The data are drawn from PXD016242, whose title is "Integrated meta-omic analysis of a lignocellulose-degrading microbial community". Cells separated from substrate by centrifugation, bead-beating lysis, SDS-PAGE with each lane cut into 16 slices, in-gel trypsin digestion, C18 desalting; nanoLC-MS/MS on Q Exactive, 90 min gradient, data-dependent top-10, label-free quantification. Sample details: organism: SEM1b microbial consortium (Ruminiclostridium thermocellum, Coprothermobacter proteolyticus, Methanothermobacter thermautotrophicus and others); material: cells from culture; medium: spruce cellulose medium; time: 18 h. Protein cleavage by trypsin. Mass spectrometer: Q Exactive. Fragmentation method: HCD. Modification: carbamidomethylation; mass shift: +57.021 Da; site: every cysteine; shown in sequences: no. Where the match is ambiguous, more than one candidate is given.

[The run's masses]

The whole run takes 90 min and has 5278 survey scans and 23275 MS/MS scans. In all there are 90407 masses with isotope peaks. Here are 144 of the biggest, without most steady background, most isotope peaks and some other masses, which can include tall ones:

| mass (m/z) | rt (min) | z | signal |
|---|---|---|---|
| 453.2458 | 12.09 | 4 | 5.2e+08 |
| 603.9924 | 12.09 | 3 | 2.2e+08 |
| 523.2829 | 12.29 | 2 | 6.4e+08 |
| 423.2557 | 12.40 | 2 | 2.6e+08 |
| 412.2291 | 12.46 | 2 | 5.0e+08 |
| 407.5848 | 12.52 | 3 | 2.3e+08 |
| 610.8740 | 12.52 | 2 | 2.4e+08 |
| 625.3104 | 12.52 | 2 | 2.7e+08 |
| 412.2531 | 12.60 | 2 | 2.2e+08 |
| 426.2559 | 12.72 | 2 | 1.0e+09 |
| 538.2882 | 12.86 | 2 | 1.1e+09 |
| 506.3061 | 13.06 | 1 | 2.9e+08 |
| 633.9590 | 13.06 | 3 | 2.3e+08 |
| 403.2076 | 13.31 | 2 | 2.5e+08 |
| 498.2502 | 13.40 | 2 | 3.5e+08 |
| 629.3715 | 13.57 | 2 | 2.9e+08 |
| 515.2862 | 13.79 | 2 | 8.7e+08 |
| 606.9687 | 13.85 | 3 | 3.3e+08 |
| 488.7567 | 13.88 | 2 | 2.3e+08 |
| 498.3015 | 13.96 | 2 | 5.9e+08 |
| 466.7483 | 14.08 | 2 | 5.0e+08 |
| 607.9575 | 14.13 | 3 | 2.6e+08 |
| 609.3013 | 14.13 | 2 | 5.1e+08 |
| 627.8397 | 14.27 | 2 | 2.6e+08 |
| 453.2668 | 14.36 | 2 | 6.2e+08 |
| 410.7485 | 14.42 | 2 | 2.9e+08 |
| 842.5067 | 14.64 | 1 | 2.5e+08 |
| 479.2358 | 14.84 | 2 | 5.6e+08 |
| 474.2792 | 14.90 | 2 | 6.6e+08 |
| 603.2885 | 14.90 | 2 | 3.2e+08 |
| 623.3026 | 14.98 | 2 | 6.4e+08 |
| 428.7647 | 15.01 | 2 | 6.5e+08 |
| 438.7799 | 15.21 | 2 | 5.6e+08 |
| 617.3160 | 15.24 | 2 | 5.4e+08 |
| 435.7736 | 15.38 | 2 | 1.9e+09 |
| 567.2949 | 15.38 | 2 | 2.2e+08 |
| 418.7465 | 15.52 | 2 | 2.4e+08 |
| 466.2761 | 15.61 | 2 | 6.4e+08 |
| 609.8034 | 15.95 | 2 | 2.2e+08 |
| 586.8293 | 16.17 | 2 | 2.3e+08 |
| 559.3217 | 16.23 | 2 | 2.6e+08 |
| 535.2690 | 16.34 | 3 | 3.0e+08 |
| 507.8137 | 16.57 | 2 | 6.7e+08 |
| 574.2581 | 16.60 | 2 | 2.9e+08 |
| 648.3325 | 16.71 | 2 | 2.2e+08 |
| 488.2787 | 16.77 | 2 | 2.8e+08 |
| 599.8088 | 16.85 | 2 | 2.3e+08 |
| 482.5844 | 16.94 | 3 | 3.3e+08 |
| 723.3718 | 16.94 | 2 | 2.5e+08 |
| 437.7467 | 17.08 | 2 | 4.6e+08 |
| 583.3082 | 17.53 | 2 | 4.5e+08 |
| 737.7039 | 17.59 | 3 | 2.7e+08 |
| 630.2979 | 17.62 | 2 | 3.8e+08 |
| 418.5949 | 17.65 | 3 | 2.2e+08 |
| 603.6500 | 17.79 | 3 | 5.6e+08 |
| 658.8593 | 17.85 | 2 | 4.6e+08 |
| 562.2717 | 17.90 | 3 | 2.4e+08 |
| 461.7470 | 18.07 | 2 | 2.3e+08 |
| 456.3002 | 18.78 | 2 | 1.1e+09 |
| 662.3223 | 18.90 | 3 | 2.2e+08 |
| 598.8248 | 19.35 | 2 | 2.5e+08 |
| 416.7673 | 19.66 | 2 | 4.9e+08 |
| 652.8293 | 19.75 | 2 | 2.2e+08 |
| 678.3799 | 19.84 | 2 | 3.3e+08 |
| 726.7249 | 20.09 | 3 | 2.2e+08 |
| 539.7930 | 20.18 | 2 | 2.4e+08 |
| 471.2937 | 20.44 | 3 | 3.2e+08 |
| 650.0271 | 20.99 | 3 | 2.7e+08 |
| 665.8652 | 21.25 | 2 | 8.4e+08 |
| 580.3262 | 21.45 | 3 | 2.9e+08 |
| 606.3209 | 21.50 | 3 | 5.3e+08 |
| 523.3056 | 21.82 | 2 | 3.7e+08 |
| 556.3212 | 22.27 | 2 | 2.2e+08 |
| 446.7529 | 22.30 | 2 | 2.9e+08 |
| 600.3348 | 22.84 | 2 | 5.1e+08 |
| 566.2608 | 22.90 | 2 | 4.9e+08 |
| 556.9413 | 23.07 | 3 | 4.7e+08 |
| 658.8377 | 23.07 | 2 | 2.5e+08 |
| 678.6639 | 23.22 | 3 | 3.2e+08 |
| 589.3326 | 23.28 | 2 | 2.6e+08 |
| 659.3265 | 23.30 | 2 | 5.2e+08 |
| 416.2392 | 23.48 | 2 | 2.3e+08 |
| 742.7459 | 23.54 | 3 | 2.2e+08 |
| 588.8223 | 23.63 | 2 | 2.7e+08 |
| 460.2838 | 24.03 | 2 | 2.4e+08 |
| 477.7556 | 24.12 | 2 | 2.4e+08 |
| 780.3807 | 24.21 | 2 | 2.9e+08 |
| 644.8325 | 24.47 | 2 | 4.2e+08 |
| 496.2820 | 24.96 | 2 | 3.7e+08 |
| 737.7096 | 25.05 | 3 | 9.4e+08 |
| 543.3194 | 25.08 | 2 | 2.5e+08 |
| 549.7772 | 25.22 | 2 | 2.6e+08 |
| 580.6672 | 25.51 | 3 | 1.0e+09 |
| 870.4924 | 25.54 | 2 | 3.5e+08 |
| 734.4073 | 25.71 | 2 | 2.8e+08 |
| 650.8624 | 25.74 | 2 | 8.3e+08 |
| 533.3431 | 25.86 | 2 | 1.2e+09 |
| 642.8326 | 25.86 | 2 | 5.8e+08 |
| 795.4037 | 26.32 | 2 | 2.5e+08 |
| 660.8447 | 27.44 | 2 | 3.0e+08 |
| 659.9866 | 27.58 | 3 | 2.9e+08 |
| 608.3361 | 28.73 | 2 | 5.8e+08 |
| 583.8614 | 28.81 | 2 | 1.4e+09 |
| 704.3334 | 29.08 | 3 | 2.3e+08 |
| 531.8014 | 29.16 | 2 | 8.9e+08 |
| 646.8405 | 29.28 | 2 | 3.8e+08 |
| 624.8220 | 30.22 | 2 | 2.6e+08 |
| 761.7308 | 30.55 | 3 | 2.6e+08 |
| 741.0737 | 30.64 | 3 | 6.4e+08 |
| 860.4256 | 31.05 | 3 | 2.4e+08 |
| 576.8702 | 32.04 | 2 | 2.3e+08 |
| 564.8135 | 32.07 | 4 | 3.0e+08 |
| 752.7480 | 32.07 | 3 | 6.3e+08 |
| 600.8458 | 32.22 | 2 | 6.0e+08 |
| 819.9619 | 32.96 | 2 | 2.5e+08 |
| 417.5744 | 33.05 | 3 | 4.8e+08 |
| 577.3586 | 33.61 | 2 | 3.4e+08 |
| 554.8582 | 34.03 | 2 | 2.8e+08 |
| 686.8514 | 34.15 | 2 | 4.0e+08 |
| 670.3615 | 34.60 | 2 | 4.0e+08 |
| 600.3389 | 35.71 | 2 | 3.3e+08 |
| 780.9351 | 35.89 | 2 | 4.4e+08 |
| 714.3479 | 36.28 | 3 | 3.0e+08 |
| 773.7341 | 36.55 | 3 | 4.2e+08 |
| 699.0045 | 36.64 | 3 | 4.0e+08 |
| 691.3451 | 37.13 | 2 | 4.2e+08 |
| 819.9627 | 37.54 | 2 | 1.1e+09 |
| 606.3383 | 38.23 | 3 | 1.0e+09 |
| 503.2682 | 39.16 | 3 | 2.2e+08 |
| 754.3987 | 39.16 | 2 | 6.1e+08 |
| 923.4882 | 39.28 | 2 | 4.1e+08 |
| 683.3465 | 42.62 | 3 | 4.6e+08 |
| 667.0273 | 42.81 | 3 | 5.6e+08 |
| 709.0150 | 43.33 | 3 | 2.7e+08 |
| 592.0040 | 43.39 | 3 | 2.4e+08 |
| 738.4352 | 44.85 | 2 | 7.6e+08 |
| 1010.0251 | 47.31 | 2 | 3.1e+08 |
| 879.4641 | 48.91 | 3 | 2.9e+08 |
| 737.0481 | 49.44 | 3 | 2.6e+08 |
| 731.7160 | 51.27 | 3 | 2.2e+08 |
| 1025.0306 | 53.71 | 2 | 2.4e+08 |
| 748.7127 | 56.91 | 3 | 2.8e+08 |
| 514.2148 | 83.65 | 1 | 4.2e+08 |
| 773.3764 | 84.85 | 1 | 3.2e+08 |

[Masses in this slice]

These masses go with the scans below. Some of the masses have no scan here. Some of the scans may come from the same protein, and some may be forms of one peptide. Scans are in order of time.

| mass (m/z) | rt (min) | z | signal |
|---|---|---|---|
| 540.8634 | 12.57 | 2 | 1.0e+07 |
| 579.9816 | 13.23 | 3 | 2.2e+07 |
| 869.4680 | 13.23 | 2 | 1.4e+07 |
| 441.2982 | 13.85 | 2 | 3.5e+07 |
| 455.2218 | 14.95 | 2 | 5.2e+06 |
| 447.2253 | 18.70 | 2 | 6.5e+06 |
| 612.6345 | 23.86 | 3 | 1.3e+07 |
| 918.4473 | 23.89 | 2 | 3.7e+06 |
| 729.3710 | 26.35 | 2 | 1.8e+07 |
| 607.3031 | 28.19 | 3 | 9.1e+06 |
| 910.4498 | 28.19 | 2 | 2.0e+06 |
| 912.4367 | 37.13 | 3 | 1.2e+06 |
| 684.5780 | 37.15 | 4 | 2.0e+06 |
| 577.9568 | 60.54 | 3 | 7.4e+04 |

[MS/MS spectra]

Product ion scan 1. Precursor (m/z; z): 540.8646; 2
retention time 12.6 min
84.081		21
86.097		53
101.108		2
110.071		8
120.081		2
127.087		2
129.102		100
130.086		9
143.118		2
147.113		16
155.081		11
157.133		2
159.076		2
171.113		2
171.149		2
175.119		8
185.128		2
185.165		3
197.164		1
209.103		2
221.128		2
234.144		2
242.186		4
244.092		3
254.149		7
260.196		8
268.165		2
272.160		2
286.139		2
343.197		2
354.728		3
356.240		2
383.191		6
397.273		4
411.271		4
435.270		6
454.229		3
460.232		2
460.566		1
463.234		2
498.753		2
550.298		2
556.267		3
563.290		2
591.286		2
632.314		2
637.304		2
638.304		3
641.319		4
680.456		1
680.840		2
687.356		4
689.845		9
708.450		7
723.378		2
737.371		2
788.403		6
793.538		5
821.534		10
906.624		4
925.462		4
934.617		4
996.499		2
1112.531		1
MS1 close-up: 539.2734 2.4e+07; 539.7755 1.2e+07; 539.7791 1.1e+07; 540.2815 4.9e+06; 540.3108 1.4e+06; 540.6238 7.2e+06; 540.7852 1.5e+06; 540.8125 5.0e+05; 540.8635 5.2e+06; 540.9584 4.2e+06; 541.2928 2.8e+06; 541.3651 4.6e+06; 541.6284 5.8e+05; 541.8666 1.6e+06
Proposed sequence: AKRPIAAILK (0.90)
From: Putative creatinine amidohydrolase (Cst_c10320, L7VIX2, Thermoclostridium stercorarium)
Marked peaks: imm(K-NH3) at 84.081 | imm(L/I) at 86.097 | imm(K) at 101.108 | y(1)-H2O at 129.102 | y(1)-NH3 at 130.086 | y(1) at 147.113 | y(2)-H2O at 242.186 | y(2) at 260.196 | b(7) 2+ at 354.728 | b(3) at 356.240 | b(8) 2+ at 411.271 | a(7) at 680.456 | b(7) at 708.450 | a(8) at 793.538 | b(8) at 821.534 | a(9) at 906.624 | b(9) at 934.617

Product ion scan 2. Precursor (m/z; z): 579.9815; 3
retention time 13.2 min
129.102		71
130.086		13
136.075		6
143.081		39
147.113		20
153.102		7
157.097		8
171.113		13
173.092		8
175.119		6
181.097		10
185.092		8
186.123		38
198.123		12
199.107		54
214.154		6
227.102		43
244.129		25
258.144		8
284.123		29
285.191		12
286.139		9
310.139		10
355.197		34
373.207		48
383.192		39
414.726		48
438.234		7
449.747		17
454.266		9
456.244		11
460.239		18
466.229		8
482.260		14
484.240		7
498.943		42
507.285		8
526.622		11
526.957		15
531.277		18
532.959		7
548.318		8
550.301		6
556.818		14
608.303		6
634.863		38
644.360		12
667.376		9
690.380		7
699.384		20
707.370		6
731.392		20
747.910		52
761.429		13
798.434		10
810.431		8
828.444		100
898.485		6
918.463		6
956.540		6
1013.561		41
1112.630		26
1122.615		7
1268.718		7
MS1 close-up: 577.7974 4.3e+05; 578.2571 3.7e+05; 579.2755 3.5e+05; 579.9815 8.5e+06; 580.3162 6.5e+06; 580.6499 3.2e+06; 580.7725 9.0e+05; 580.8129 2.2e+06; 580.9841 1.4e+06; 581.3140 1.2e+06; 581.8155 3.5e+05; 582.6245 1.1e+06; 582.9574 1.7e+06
Proposed sequence: AATPQ(deam)GVVGKPSLASPEK (0.99)
From: Putative creatinine amidohydrolase (Cst_c10320, L7VIX2, Thermoclostridium stercorarium)
Marked peaks: y(1)-H2O at 129.102 | y(1)-NH3 at 130.086 | b(2) at 143.081 | y(1) at 147.113 | internal-GV at 157.097 | internal-TP-CO at 171.113 | internal-AT at 173.092 | internal-TP-H2O at 181.097 | internal-PS at 185.092 | internal-GK at 186.123 | internal-TP at 199.107 | internal-PQ(deam) at 227.102 | b(3) at 244.129 | y(2)-H2O at 258.144 | internal-PQ(deam)G at 284.123 | internal-VGK at 285.191 | internal-Q(deam)GV at 286.139 | y(3)-H2O at 355.197 | y(3) at 373.207 | internal-PQ(deam)GV at 383.192 | y(8) 2+ at 414.726 | internal-PSLAS at 456.244 | y(4) at 460.239 | internal-PQ(deam)GVV at 482.260 | y(15) 3+ at 498.943 | y(10) 2+ at 507.285 | y(5) at 531.277 | y(11) 2+ at 556.818 | b(7)-H2O at 608.303 | y(13) 2+ at 634.863 | y(6) at 644.360 | y(14)-H2O 2+ at 690.380 | y(14) 2+ at 699.384 | b(8)-H2O at 707.370 | y(7) at 731.392 | y(15) 2+ at 747.910 | y(16) 2+ at 798.434 | y(8)-H2O at 810.431 | y(8) at 828.444 | y(9) at 956.540 | y(10) at 1013.561 | y(11) at 1112.630 | y(13) at 1268.718

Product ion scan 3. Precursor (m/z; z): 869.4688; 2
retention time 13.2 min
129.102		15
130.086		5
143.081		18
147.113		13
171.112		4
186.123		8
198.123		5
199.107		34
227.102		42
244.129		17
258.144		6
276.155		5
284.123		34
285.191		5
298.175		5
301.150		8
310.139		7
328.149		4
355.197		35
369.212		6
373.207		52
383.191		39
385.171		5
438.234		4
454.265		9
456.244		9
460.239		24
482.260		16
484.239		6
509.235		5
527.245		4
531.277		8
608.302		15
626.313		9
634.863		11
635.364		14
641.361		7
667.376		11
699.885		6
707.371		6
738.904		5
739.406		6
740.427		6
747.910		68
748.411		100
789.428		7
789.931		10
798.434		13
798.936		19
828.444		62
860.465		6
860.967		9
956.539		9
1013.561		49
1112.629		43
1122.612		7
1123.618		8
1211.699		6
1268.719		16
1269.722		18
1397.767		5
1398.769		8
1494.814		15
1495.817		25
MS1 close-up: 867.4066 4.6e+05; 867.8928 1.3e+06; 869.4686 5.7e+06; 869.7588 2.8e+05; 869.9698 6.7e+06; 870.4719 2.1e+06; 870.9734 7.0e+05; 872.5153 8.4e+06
The same neutral mass as scan 2, in a different charge state and at about the same time. Recurring here: that scan's y(8), y(9), y(10), y(11), y(13), y(13) 2+, y(15) 2+ and y(16) 2+.
Proposed sequence: AATPQ(deam)GVVGKPSLASPEK (0.99)
From: Putative creatinine amidohydrolase (Cst_c10320, L7VIX2, Thermoclostridium stercorarium)
Marked peaks: y(1)-H2O at 129.102 | y(1)-NH3 at 130.086 | b(2) at 143.081 | y(1) at 147.113 | internal-TP-CO at 171.112 | internal-GK at 186.123 | internal-TP at 199.107 | internal-PQ(deam) at 227.102 | b(3) at 244.129 | y(2)-H2O at 258.144 | y(2) at 276.155 | internal-PQ(deam)G at 284.123 | internal-VGK at 285.191 | internal-PSL at 298.175 | internal-TPQ(deam)-H2O at 310.139 | internal-TPQ(deam) at 328.149 | y(3)-H2O at 355.197 | internal-PSLA at 369.212 | y(3) at 373.207 | internal-PQ(deam)GV at 383.191 | internal-TPQ(deam)G at 385.171 | internal-PSLAS at 456.244 | y(4) at 460.239 | internal-PQ(deam)GVV at 482.260 | b(6)-H2O at 509.235 | b(6) at 527.245 | y(5) at 531.277 | b(7)-H2O at 608.302 | b(7) at 626.313 | y(13) 2+ at 634.863 | y(13) 2+ isotope at 635.364 | b(8)-H2O at 707.371 | y(15)-H2O 2+ at 738.904 | y(15)-H2O 2+ isotope at 739.406 | y(15) 2+ at 747.910 | y(15) 2+ isotope at 748.411 | y(16)-H2O 2+ at 789.428 | y(16)-H2O 2+ isotope at 789.931 | y(16) 2+ at 798.434 | y(16) 2+ isotope at 798.936 | y(8) at 828.444 | p-H2O 2+ at 860.465 | p-H2O 2+ isotope at 860.967 | y(9) at 956.539 | y(10) at 1013.561 | y(11) at 1112.629 | y(12) at 1211.699 | y(13) at 1268.719 | y(13) isotope at 1269.722 | y(14) at 1397.767 | y(14) isotope at 1398.769 | y(15) at 1494.814 | y(15) isotope at 1495.817

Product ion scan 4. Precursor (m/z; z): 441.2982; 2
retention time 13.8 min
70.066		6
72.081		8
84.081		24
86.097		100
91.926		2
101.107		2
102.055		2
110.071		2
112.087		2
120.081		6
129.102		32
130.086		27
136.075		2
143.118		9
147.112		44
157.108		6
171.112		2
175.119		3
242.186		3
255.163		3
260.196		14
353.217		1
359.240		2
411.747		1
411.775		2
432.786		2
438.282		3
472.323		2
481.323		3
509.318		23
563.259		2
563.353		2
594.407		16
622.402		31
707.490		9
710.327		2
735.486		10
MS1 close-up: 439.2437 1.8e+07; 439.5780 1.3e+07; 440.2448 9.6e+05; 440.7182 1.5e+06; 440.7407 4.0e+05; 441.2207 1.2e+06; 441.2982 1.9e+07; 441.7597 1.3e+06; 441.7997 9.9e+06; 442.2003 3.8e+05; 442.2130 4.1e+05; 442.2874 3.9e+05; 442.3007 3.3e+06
Compared with scan 1, this peptide measures about 199.13 Da lighter. Shared peaks include that scan's y(1) and y(2). Moved by the same mass, divided by the ion's charge: scan 1's b(7) to 509.318 (b(5) here), b(7) 2+ to 255.163 (b(5) 2+ here), b(8) to 622.402 (b(6) here), b(9) to 735.486 (b(7) here).
Proposed sequence: RPIAAILK (0.95)
From: Putative creatinine amidohydrolase (Cst_c10320, L7VIX2, Thermoclostridium stercorarium)
Marked peaks: imm(P) at 70.066 | imm(K-NH3) at 84.081 | imm(L/I) at 86.097 | imm(K) at 101.107 | imm(R-NH3) at 112.087 | y(1)-H2O at 129.102 | y(1)-NH3 at 130.086 | y(1) at 147.112 | y(2)-H2O at 242.186 | b(5) 2+ at 255.163 | y(2) at 260.196 | internal-PIAA at 353.217 | b(7)-H2O 2+ at 359.240 | p-NH3 2+ at 432.786 | b(4) at 438.282 | a(5) at 481.323 | b(5) at 509.318 | a(6) at 594.407 | b(6) at 622.402 | a(7) at 707.490 | b(7) at 735.486

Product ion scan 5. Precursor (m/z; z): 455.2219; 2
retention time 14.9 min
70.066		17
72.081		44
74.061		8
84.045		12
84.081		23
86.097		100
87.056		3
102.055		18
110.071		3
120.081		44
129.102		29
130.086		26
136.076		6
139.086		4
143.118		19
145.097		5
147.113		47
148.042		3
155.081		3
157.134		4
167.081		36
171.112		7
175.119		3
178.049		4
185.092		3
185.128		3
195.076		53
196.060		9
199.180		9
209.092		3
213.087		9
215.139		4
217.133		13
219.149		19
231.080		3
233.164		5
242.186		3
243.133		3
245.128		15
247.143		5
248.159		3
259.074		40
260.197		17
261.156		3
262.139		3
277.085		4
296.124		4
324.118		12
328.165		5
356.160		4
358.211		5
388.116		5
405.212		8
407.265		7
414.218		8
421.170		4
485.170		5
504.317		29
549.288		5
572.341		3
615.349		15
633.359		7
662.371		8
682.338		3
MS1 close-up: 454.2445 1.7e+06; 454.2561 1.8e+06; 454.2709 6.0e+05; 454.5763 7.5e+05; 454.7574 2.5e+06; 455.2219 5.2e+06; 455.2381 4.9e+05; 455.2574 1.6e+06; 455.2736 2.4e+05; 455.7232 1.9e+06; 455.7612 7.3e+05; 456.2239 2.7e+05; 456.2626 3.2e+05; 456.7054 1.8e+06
Proposed sequence: EM(ox)EPFLK (0.99)
From: Putative creatinine amidohydrolase (Cst_c10320, L7VIX2, Thermoclostridium stercorarium)
Marked peaks: imm(P) at 70.066 | imm(E-H2O) at 84.045 | imm(K-NH3) at 84.081 | imm(L/I) at 86.097 | a(1) at 102.055 | imm(F) at 120.081 | y(1)-H2O at 129.102 | y(1)-NH3 at 130.086 | y(1) at 147.113 | b(2)-CH4SO at 213.087 | internal-PF-CO at 217.133 | y(2)-H2O at 242.186 | internal-PF at 245.128 | b(2)-H2O at 259.074 | y(2) at 260.197 | b(2) at 277.085 | internal-PFL at 358.211 | b(3)-H2O at 388.116 | y(3) at 407.265 | b(4)-H2O at 485.170 | y(4) at 504.317 | y(5)-H2O at 615.349 | y(5) at 633.359

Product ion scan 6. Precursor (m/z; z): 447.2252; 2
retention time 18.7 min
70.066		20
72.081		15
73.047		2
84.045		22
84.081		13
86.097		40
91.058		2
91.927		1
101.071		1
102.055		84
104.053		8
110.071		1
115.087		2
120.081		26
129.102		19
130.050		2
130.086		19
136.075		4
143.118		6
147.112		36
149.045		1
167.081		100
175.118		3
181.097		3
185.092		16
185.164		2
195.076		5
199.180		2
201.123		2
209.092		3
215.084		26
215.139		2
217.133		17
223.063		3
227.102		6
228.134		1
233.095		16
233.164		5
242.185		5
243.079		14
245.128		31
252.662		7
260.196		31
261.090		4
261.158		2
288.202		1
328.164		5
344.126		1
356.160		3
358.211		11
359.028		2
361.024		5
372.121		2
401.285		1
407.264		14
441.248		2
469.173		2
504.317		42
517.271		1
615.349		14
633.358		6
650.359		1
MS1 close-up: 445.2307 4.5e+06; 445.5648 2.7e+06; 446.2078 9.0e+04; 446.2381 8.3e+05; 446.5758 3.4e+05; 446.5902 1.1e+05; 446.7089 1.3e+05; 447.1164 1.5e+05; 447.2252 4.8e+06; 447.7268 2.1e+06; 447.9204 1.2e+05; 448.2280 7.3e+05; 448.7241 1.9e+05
Relative to scan 5, the neutral mass is about 15.99 Da lighter. Recurring here: scan 5's y(1), y(2), y(3), y(4) and y(5). Moved by the same mass: that scan's b(2) to 261.090.
Proposed sequence: EMEPFLK (0.99)
From: Putative creatinine amidohydrolase (Cst_c10320, L7VIX2, Thermoclostridium stercorarium)
Marked peaks: imm(P) at 70.066 | imm(E-H2O) at 84.045 | imm(K-NH3) at 84.081 | imm(L/I) at 86.097 | a(1) at 102.055 | imm(M) at 104.053 | imm(F) at 120.081 | y(1)-H2O at 129.102 | y(1)-NH3 at 130.086 | y(1) at 147.112 | internal-EP-H2O at 209.092 | internal-PF-CO at 217.133 | internal-EP at 227.102 | a(2) at 233.095 | internal-FL-CO at 233.164 | y(2)-H2O at 242.185 | b(2)-H2O at 243.079 | internal-PF at 245.128 | y(4) 2+ at 252.662 | y(2) at 260.196 | b(2) at 261.090 | internal-FL at 261.158 | internal-PFL at 358.211 | b(3)-H2O at 372.121 | y(3) at 407.264 | b(4)-H2O at 469.173 | y(4) at 504.317 | y(5)-H2O at 615.349 | y(5) at 633.358

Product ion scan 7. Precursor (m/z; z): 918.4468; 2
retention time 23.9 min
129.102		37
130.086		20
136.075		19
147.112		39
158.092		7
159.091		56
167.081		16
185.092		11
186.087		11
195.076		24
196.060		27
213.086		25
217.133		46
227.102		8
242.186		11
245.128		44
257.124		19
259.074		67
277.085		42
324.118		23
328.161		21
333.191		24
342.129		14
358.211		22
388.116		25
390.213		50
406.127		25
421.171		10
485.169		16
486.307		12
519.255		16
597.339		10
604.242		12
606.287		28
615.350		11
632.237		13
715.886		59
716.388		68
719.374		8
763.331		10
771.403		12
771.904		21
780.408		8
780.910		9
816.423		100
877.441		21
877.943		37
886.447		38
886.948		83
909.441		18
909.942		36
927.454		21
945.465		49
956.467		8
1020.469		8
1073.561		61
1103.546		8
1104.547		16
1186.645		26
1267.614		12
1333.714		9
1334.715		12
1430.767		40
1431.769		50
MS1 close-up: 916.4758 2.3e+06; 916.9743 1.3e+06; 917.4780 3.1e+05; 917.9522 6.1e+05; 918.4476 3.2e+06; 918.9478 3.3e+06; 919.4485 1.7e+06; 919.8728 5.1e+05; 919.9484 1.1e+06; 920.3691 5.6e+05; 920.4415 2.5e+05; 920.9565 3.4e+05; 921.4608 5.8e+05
Compared with scan 5, this peptide measures about 926.45 Da heavier. Recurring here: scan 5's b(2) and y(1). Moved by the same mass: that scan's y(2) to 1186.645 (y(10) here), y(3) to 1333.714 (y(11) here), y(4) to 1430.767 (y(12) here).
Proposed sequence: EM(ox)EPFLKEPLSEGWK (0.99)
From: Putative creatinine amidohydrolase (Cst_c10320, L7VIX2, Thermoclostridium stercorarium)
Marked peaks: y(1)-H2O at 129.102 | y(1)-NH3 at 130.086 | y(1) at 147.112 | imm(W) at 159.091 | b(2)-CH4SO at 213.086 | internal-PF-CO at 217.133 | internal-EP at 227.102 | internal-LK at 242.186 | internal-PF at 245.128 | b(2)-H2O at 259.074 | b(2) at 277.085 | y(2) at 333.191 | b(3)-CH4SO at 342.129 | internal-PFL at 358.211 | b(3)-H2O at 388.116 | y(3) at 390.213 | b(3) at 406.127 | b(4)-H2O at 485.169 | internal-PFLK at 486.307 | y(4) at 519.255 | y(5) at 606.287 | internal-PFLKE at 615.350 | b(5)-H2O at 632.237 | y(12) 2+ at 715.886 | y(12) 2+ isotope at 716.388 | y(6) at 719.374 | b(6) at 763.331 | y(13)-H2O 2+ at 771.403 | y(13)-H2O 2+ isotope at 771.904 | y(13) 2+ at 780.408 | y(13) 2+ isotope at 780.910 | y(7) at 816.423 | p-CH4SO 2+ at 886.447 | p-H2O 2+ at 909.441 | p-H2O 2+ isotope at 909.942 | y(8)-H2O at 927.454 | y(8) at 945.465 | b(8)-CH4SO at 956.467 | b(8) at 1020.469 | y(9) at 1073.561 | y(10) at 1186.645 | y(11) at 1333.714 | y(11) isotope at 1334.715 | y(12) at 1430.767 | y(12) isotope at 1431.769

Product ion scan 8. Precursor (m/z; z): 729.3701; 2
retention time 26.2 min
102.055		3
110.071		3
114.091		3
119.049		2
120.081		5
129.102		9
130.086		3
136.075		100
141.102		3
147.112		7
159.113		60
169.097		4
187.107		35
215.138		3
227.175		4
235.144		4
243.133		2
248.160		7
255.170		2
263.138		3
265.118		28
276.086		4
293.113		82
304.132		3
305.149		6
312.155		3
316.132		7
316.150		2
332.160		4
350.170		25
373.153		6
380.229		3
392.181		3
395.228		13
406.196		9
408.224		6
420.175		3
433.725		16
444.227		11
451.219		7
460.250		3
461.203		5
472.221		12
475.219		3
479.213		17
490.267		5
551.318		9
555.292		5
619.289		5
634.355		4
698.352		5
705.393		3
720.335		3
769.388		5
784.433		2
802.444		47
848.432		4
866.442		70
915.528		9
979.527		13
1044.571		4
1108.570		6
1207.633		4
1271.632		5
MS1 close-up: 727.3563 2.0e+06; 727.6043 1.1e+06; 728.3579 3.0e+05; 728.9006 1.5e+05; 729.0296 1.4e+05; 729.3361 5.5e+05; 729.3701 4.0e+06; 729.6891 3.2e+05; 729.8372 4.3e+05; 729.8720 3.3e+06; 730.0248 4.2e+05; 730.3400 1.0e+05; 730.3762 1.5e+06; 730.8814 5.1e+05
Proposed sequence: SVYELPAM(ox)GVFTK (0.99)
From: Putative creatinine amidohydrolase (Cst_c10320, L7VIX2, Thermoclostridium stercorarium)
Marked peaks: imm(E) at 102.055 | imm(F) at 120.081 | y(1)-H2O at 129.102 | y(1)-NH3 at 130.086 | imm(Y) at 136.075 | y(1) at 147.112 | a(2) at 159.113 | b(2)-H2O at 169.097 | b(2) at 187.107 | internal-EL-CO at 215.138 | internal-VY-CO at 235.144 | internal-EL at 243.133 | y(2) at 248.160 | internal-VY at 263.138 | internal-YE-CO at 265.118 | internal-YE at 293.113 | internal-M(ox)GV at 304.132 | internal-PAM(ox) at 316.132 | b(3)-H2O at 332.160 | b(3) at 350.170 | internal-PAM(ox)G at 373.153 | internal-VYE at 392.181 | y(3) at 395.228 | internal-YEL at 406.196 | y(8) 2+ at 433.725 | a(4) at 451.219 | b(4)-H2O at 461.203 | internal-PAM(ox)GV at 472.221 | b(4) at 479.213 | y(9) 2+ at 490.267 | y(5) at 551.318 | internal-PAM(ox)GVF at 619.289 | y(6)-CH4SO at 634.355 | y(6) at 698.352 | y(7)-CH4SO at 705.393 | y(7) at 769.388 | y(8)-CH4SO at 802.444 | y(8)-H2O at 848.432 | y(8) at 866.442 | y(9)-CH4SO at 915.528 | y(9) at 979.527 | y(10)-CH4SO at 1044.571 | y(10) at 1108.570 | y(11)-CH4SO at 1207.633 | y(11) at 1271.632

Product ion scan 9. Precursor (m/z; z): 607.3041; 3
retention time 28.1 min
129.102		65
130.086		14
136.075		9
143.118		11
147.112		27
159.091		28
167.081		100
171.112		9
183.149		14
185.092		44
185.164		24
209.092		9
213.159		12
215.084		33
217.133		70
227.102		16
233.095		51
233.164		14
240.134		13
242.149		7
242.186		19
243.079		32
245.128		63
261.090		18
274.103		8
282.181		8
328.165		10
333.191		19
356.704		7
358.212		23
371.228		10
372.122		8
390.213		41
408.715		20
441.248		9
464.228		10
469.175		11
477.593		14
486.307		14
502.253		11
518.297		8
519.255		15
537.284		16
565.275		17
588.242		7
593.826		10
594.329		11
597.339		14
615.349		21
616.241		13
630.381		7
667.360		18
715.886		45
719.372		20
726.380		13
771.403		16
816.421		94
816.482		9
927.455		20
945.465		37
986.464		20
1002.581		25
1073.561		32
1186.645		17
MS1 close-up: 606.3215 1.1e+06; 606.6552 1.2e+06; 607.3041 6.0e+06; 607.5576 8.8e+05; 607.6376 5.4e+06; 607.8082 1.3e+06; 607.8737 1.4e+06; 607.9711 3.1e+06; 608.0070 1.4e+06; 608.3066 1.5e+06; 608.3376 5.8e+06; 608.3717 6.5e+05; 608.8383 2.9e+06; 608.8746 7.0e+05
Relative to scan 7, this peptide measures about 15.99 Da lighter. Shared peaks include scan 7's y(3), y(4), y(6), y(7), y(8), y(9), y(10) and y(12) 2+. Shifted by that mass: scan 7's b(2) to 261.090.
Proposed sequence: EMEPFLKEPLSEGWK (0.99)
From: Putative creatinine amidohydrolase (Cst_c10320, L7VIX2, Thermoclostridium stercorarium)
Marked peaks: y(1)-H2O at 129.102 | y(1)-NH3 at 130.086 | y(1) at 147.112 | imm(W) at 159.091 | internal-EP-H2O at 209.092 | internal-PF-CO at 217.133 | internal-EP at 227.102 | a(2) at 233.095 | internal-LK at 242.186 | b(2)-H2O at 243.079 | internal-PF at 245.128 | b(2) at 261.090 | internal-SEG at 274.103 | y(2) at 333.191 | internal-PFL at 358.212 | internal-LKE at 371.228 | b(3)-H2O at 372.122 | y(3) at 390.213 | y(7) 2+ at 408.715 | y(8)-H2O 2+ at 464.228 | b(4)-H2O at 469.175 | y(12) 3+ at 477.593 | internal-PFLK at 486.307 | internal-FLKE at 518.297 | y(4) at 519.255 | y(9) 2+ at 537.284 | y(10) 2+ at 593.826 | y(10) 2+ isotope at 594.329 | internal-PFLKE at 615.349 | b(5)-H2O at 616.241 | y(11) 2+ at 667.360 | y(12) 2+ at 715.886 | y(6) at 719.372 | y(13)-H2O 2+ at 771.403 | y(7) at 816.421 | y(8)-H2O at 927.455 | y(8) at 945.465 | b(8)-H2O at 986.464 | y(9) at 1073.561 | y(10) at 1186.645

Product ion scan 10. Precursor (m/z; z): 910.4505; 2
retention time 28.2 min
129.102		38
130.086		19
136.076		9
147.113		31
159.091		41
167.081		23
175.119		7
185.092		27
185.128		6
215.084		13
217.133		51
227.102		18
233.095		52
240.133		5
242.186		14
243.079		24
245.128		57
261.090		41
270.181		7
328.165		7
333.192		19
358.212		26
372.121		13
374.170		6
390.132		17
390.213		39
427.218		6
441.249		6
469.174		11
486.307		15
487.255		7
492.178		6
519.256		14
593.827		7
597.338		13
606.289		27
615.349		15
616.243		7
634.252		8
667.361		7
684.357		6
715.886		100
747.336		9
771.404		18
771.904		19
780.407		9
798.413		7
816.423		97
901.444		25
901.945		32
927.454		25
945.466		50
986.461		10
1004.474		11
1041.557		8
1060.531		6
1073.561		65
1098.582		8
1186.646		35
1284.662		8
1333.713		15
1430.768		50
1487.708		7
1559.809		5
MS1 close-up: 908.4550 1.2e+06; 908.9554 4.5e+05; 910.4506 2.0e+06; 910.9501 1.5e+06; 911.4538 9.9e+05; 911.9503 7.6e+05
Same neutral mass as scan 9, at another charge and at about the same time. The peaks in common include that scan's y(4), y(7), y(8), y(9), y(10), y(10) 2+, y(11) 2+ and y(12) 2+.
Proposed sequence: EMEPFLKEPLSEGWK (0.99)
From: Putative creatinine amidohydrolase (Cst_c10320, L7VIX2, Thermoclostridium stercorarium)
Marked peaks: y(1)-H2O at 129.102 | y(1)-NH3 at 130.086 | y(1) at 147.113 | imm(W) at 159.091 | internal-PF-CO at 217.133 | internal-EP at 227.102 | a(2) at 233.095 | internal-LK at 242.186 | b(2)-H2O at 243.079 | internal-PF at 245.128 | b(2) at 261.090 | y(2) at 333.192 | internal-PFL at 358.212 | b(3)-H2O at 372.121 | internal-EPF at 374.170 | b(3) at 390.132 | y(3) at 390.213 | internal-EPLS at 427.218 | b(4)-H2O at 469.174 | internal-PFLK at 486.307 | internal-EPFL at 487.255 | y(4) at 519.256 | y(10) 2+ at 593.827 | y(5) at 606.289 | internal-PFLKE at 615.349 | b(5)-H2O at 616.243 | b(5) at 634.252 | y(11) 2+ at 667.361 | y(12) 2+ at 715.886 | b(6) at 747.336 | y(13)-H2O 2+ at 771.404 | y(13)-H2O 2+ isotope at 771.904 | y(13) 2+ at 780.407 | y(7)-H2O at 798.413 | y(7) at 816.423 | p-H2O 2+ at 901.444 | p-H2O 2+ isotope at 901.945 | y(8)-H2O at 927.454 | y(8) at 945.466 | b(8)-H2O at 986.461 | b(8) at 1004.474 | y(9) at 1073.561 | y(10) at 1186.646 | y(11) at 1333.713 | y(12) at 1430.768 | b(13) at 1487.708 | y(13) at 1559.809

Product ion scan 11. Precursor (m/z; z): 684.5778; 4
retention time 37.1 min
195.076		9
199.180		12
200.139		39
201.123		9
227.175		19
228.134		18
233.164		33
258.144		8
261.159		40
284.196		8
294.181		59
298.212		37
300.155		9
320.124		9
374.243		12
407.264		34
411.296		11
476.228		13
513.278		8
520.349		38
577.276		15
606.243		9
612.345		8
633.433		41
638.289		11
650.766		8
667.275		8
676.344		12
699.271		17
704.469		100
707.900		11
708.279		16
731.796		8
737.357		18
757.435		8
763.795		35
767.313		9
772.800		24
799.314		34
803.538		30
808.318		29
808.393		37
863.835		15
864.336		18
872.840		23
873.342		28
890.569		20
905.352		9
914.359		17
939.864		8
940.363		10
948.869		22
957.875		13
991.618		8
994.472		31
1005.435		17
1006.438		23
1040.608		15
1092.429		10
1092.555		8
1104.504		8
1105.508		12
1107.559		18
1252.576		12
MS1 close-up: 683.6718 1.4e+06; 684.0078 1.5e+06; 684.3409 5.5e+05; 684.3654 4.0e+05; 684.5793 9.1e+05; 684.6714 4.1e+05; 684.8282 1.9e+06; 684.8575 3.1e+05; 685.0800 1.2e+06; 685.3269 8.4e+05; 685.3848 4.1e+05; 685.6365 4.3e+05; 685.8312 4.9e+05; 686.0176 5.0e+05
Proposed sequence: EDSM(ox)ETHFVHADEAETSVALLLFK (0.99)
From: Putative creatinine amidohydrolase (Cst_c10320, L7VIX2, Thermoclostridium stercorarium)
Marked peaks: internal-LL-CO at 199.180 | internal-LL at 227.175 | internal-LF-CO at 233.164 | internal-SVA at 258.144 | internal-LF at 261.159 | internal-VAL at 284.196 | y(2) at 294.181 | internal-ALL at 298.212 | internal-LLF at 374.243 | y(3) at 407.264 | internal-ALLL at 411.296 | y(4) at 520.349 | b(10)-H2O 2+ at 606.243 | y(5) at 633.433 | b(11) 2+ at 650.766 | b(12)-H2O 2+ at 699.271 | y(6) at 704.469 | b(12) 2+ at 708.279 | b(13)-H2O 2+ at 763.795 | b(13) 2+ at 772.800 | b(14)-H2O 2+ at 799.314 | y(7) at 803.538 | b(14) 2+ at 808.318 | b(15)-H2O 2+ at 863.835 | b(15)-H2O 2+ isotope at 864.336 | b(15) 2+ at 872.840 | b(15) 2+ isotope at 873.342 | y(8) at 890.569 | b(16)-H2O 2+ at 914.359 | b(17)-H2O 2+ at 957.875 | y(9) at 991.618 | b(9) at 1092.429

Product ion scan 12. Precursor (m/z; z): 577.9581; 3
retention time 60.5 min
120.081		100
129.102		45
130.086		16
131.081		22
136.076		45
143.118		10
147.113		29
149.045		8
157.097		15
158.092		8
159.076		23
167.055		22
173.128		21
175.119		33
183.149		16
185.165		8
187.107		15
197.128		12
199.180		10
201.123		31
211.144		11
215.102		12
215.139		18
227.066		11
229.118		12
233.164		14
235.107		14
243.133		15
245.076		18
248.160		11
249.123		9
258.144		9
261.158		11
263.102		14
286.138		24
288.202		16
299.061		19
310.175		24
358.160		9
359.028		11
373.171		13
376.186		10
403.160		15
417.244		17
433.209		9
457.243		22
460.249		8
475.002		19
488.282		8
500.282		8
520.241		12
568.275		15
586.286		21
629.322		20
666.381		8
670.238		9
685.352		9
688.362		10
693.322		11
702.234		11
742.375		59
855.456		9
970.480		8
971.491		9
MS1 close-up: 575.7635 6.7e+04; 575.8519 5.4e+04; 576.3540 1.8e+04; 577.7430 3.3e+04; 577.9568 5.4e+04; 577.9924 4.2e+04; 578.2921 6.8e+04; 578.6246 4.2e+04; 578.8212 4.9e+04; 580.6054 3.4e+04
Proposed sequence: SAVDFLEDLGVEFYK (0.90)
From: Pseudaminic acid synthase (Cthe_2229, A3DHK2, Acetivibrio thermocellus)
Marked peaks: imm(F) at 120.081 | y(1)-H2O at 129.102 | y(1)-NH3 at 130.086 | a(2) at 131.081 | imm(Y) at 136.076 | y(1) at 147.113 | b(2) at 159.076 | b(3) at 258.144 | internal-AVD at 286.138 | y(2) at 310.175 | internal-LED at 358.160 | b(4) at 373.171 | internal-DFL at 376.186 | internal-AVDF at 433.209 | y(3) at 457.243 | b(5) at 520.241 | y(4)-H2O at 568.275 | y(4) at 586.286 | y(5) at 685.352 | y(6) at 742.375 | y(7) at 855.456 | y(8) at 970.480 | y(8) isotope at 971.491

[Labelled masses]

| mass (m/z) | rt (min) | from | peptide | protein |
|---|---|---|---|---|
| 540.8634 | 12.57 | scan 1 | AKRPIAAILK | Putative creatinine amidohydrolase (L7VIX2) |
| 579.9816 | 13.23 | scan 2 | AATPQ(deam)GVVGKPSLASPEK | Putative creatinine amidohydrolase (L7VIX2) |
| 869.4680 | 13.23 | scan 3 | AATPQ(deam)GVVGKPSLASPEK | Putative creatinine amidohydrolase (L7VIX2) |
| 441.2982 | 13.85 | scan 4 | RPIAAILK | Putative creatinine amidohydrolase (L7VIX2) |
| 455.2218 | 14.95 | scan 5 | EM(ox)EPFLK | Putative creatinine amidohydrolase (L7VIX2) |
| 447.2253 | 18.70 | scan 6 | EMEPFLK | Putative creatinine amidohydrolase (L7VIX2) |
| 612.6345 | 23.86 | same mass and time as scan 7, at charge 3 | EM(ox)EPFLKEPLSEGWK | Putative creatinine amidohydrolase (L7VIX2) |
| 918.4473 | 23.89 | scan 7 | EM(ox)EPFLKEPLSEGWK | Putative creatinine amidohydrolase (L7VIX2) |
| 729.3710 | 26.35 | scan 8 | SVYELPAM(ox)GVFTK | Putative creatinine amidohydrolase (L7VIX2) |
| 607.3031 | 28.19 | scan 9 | EMEPFLKEPLSEGWK | Putative creatinine amidohydrolase (L7VIX2) |
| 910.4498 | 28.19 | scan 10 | EMEPFLKEPLSEGWK | Putative creatinine amidohydrolase (L7VIX2) |
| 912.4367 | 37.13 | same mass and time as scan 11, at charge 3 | EDSM(ox)ETHFVHADEAETSVALLLFK | Putative creatinine amidohydrolase (L7VIX2) |
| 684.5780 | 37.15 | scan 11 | EDSM(ox)ETHFVHADEAETSVALLLFK | Putative creatinine amidohydrolase (L7VIX2) |
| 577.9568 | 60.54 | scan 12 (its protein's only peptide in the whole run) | SAVDFLEDLGVEFYK | Pseudaminic acid synthase (A3DHK2) (rests on one peptide) |

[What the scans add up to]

- Scans 1, 2, 3, 4, 5, 6, 7, 8, 9, 10 and 11: 7 peptides of Putative creatinine amidohydrolase (Cst_c10320, L7VIX2, Thermoclostridium stercorarium). These scans cover residues 216-239, 286-313 and 344-371 of its 372 residues.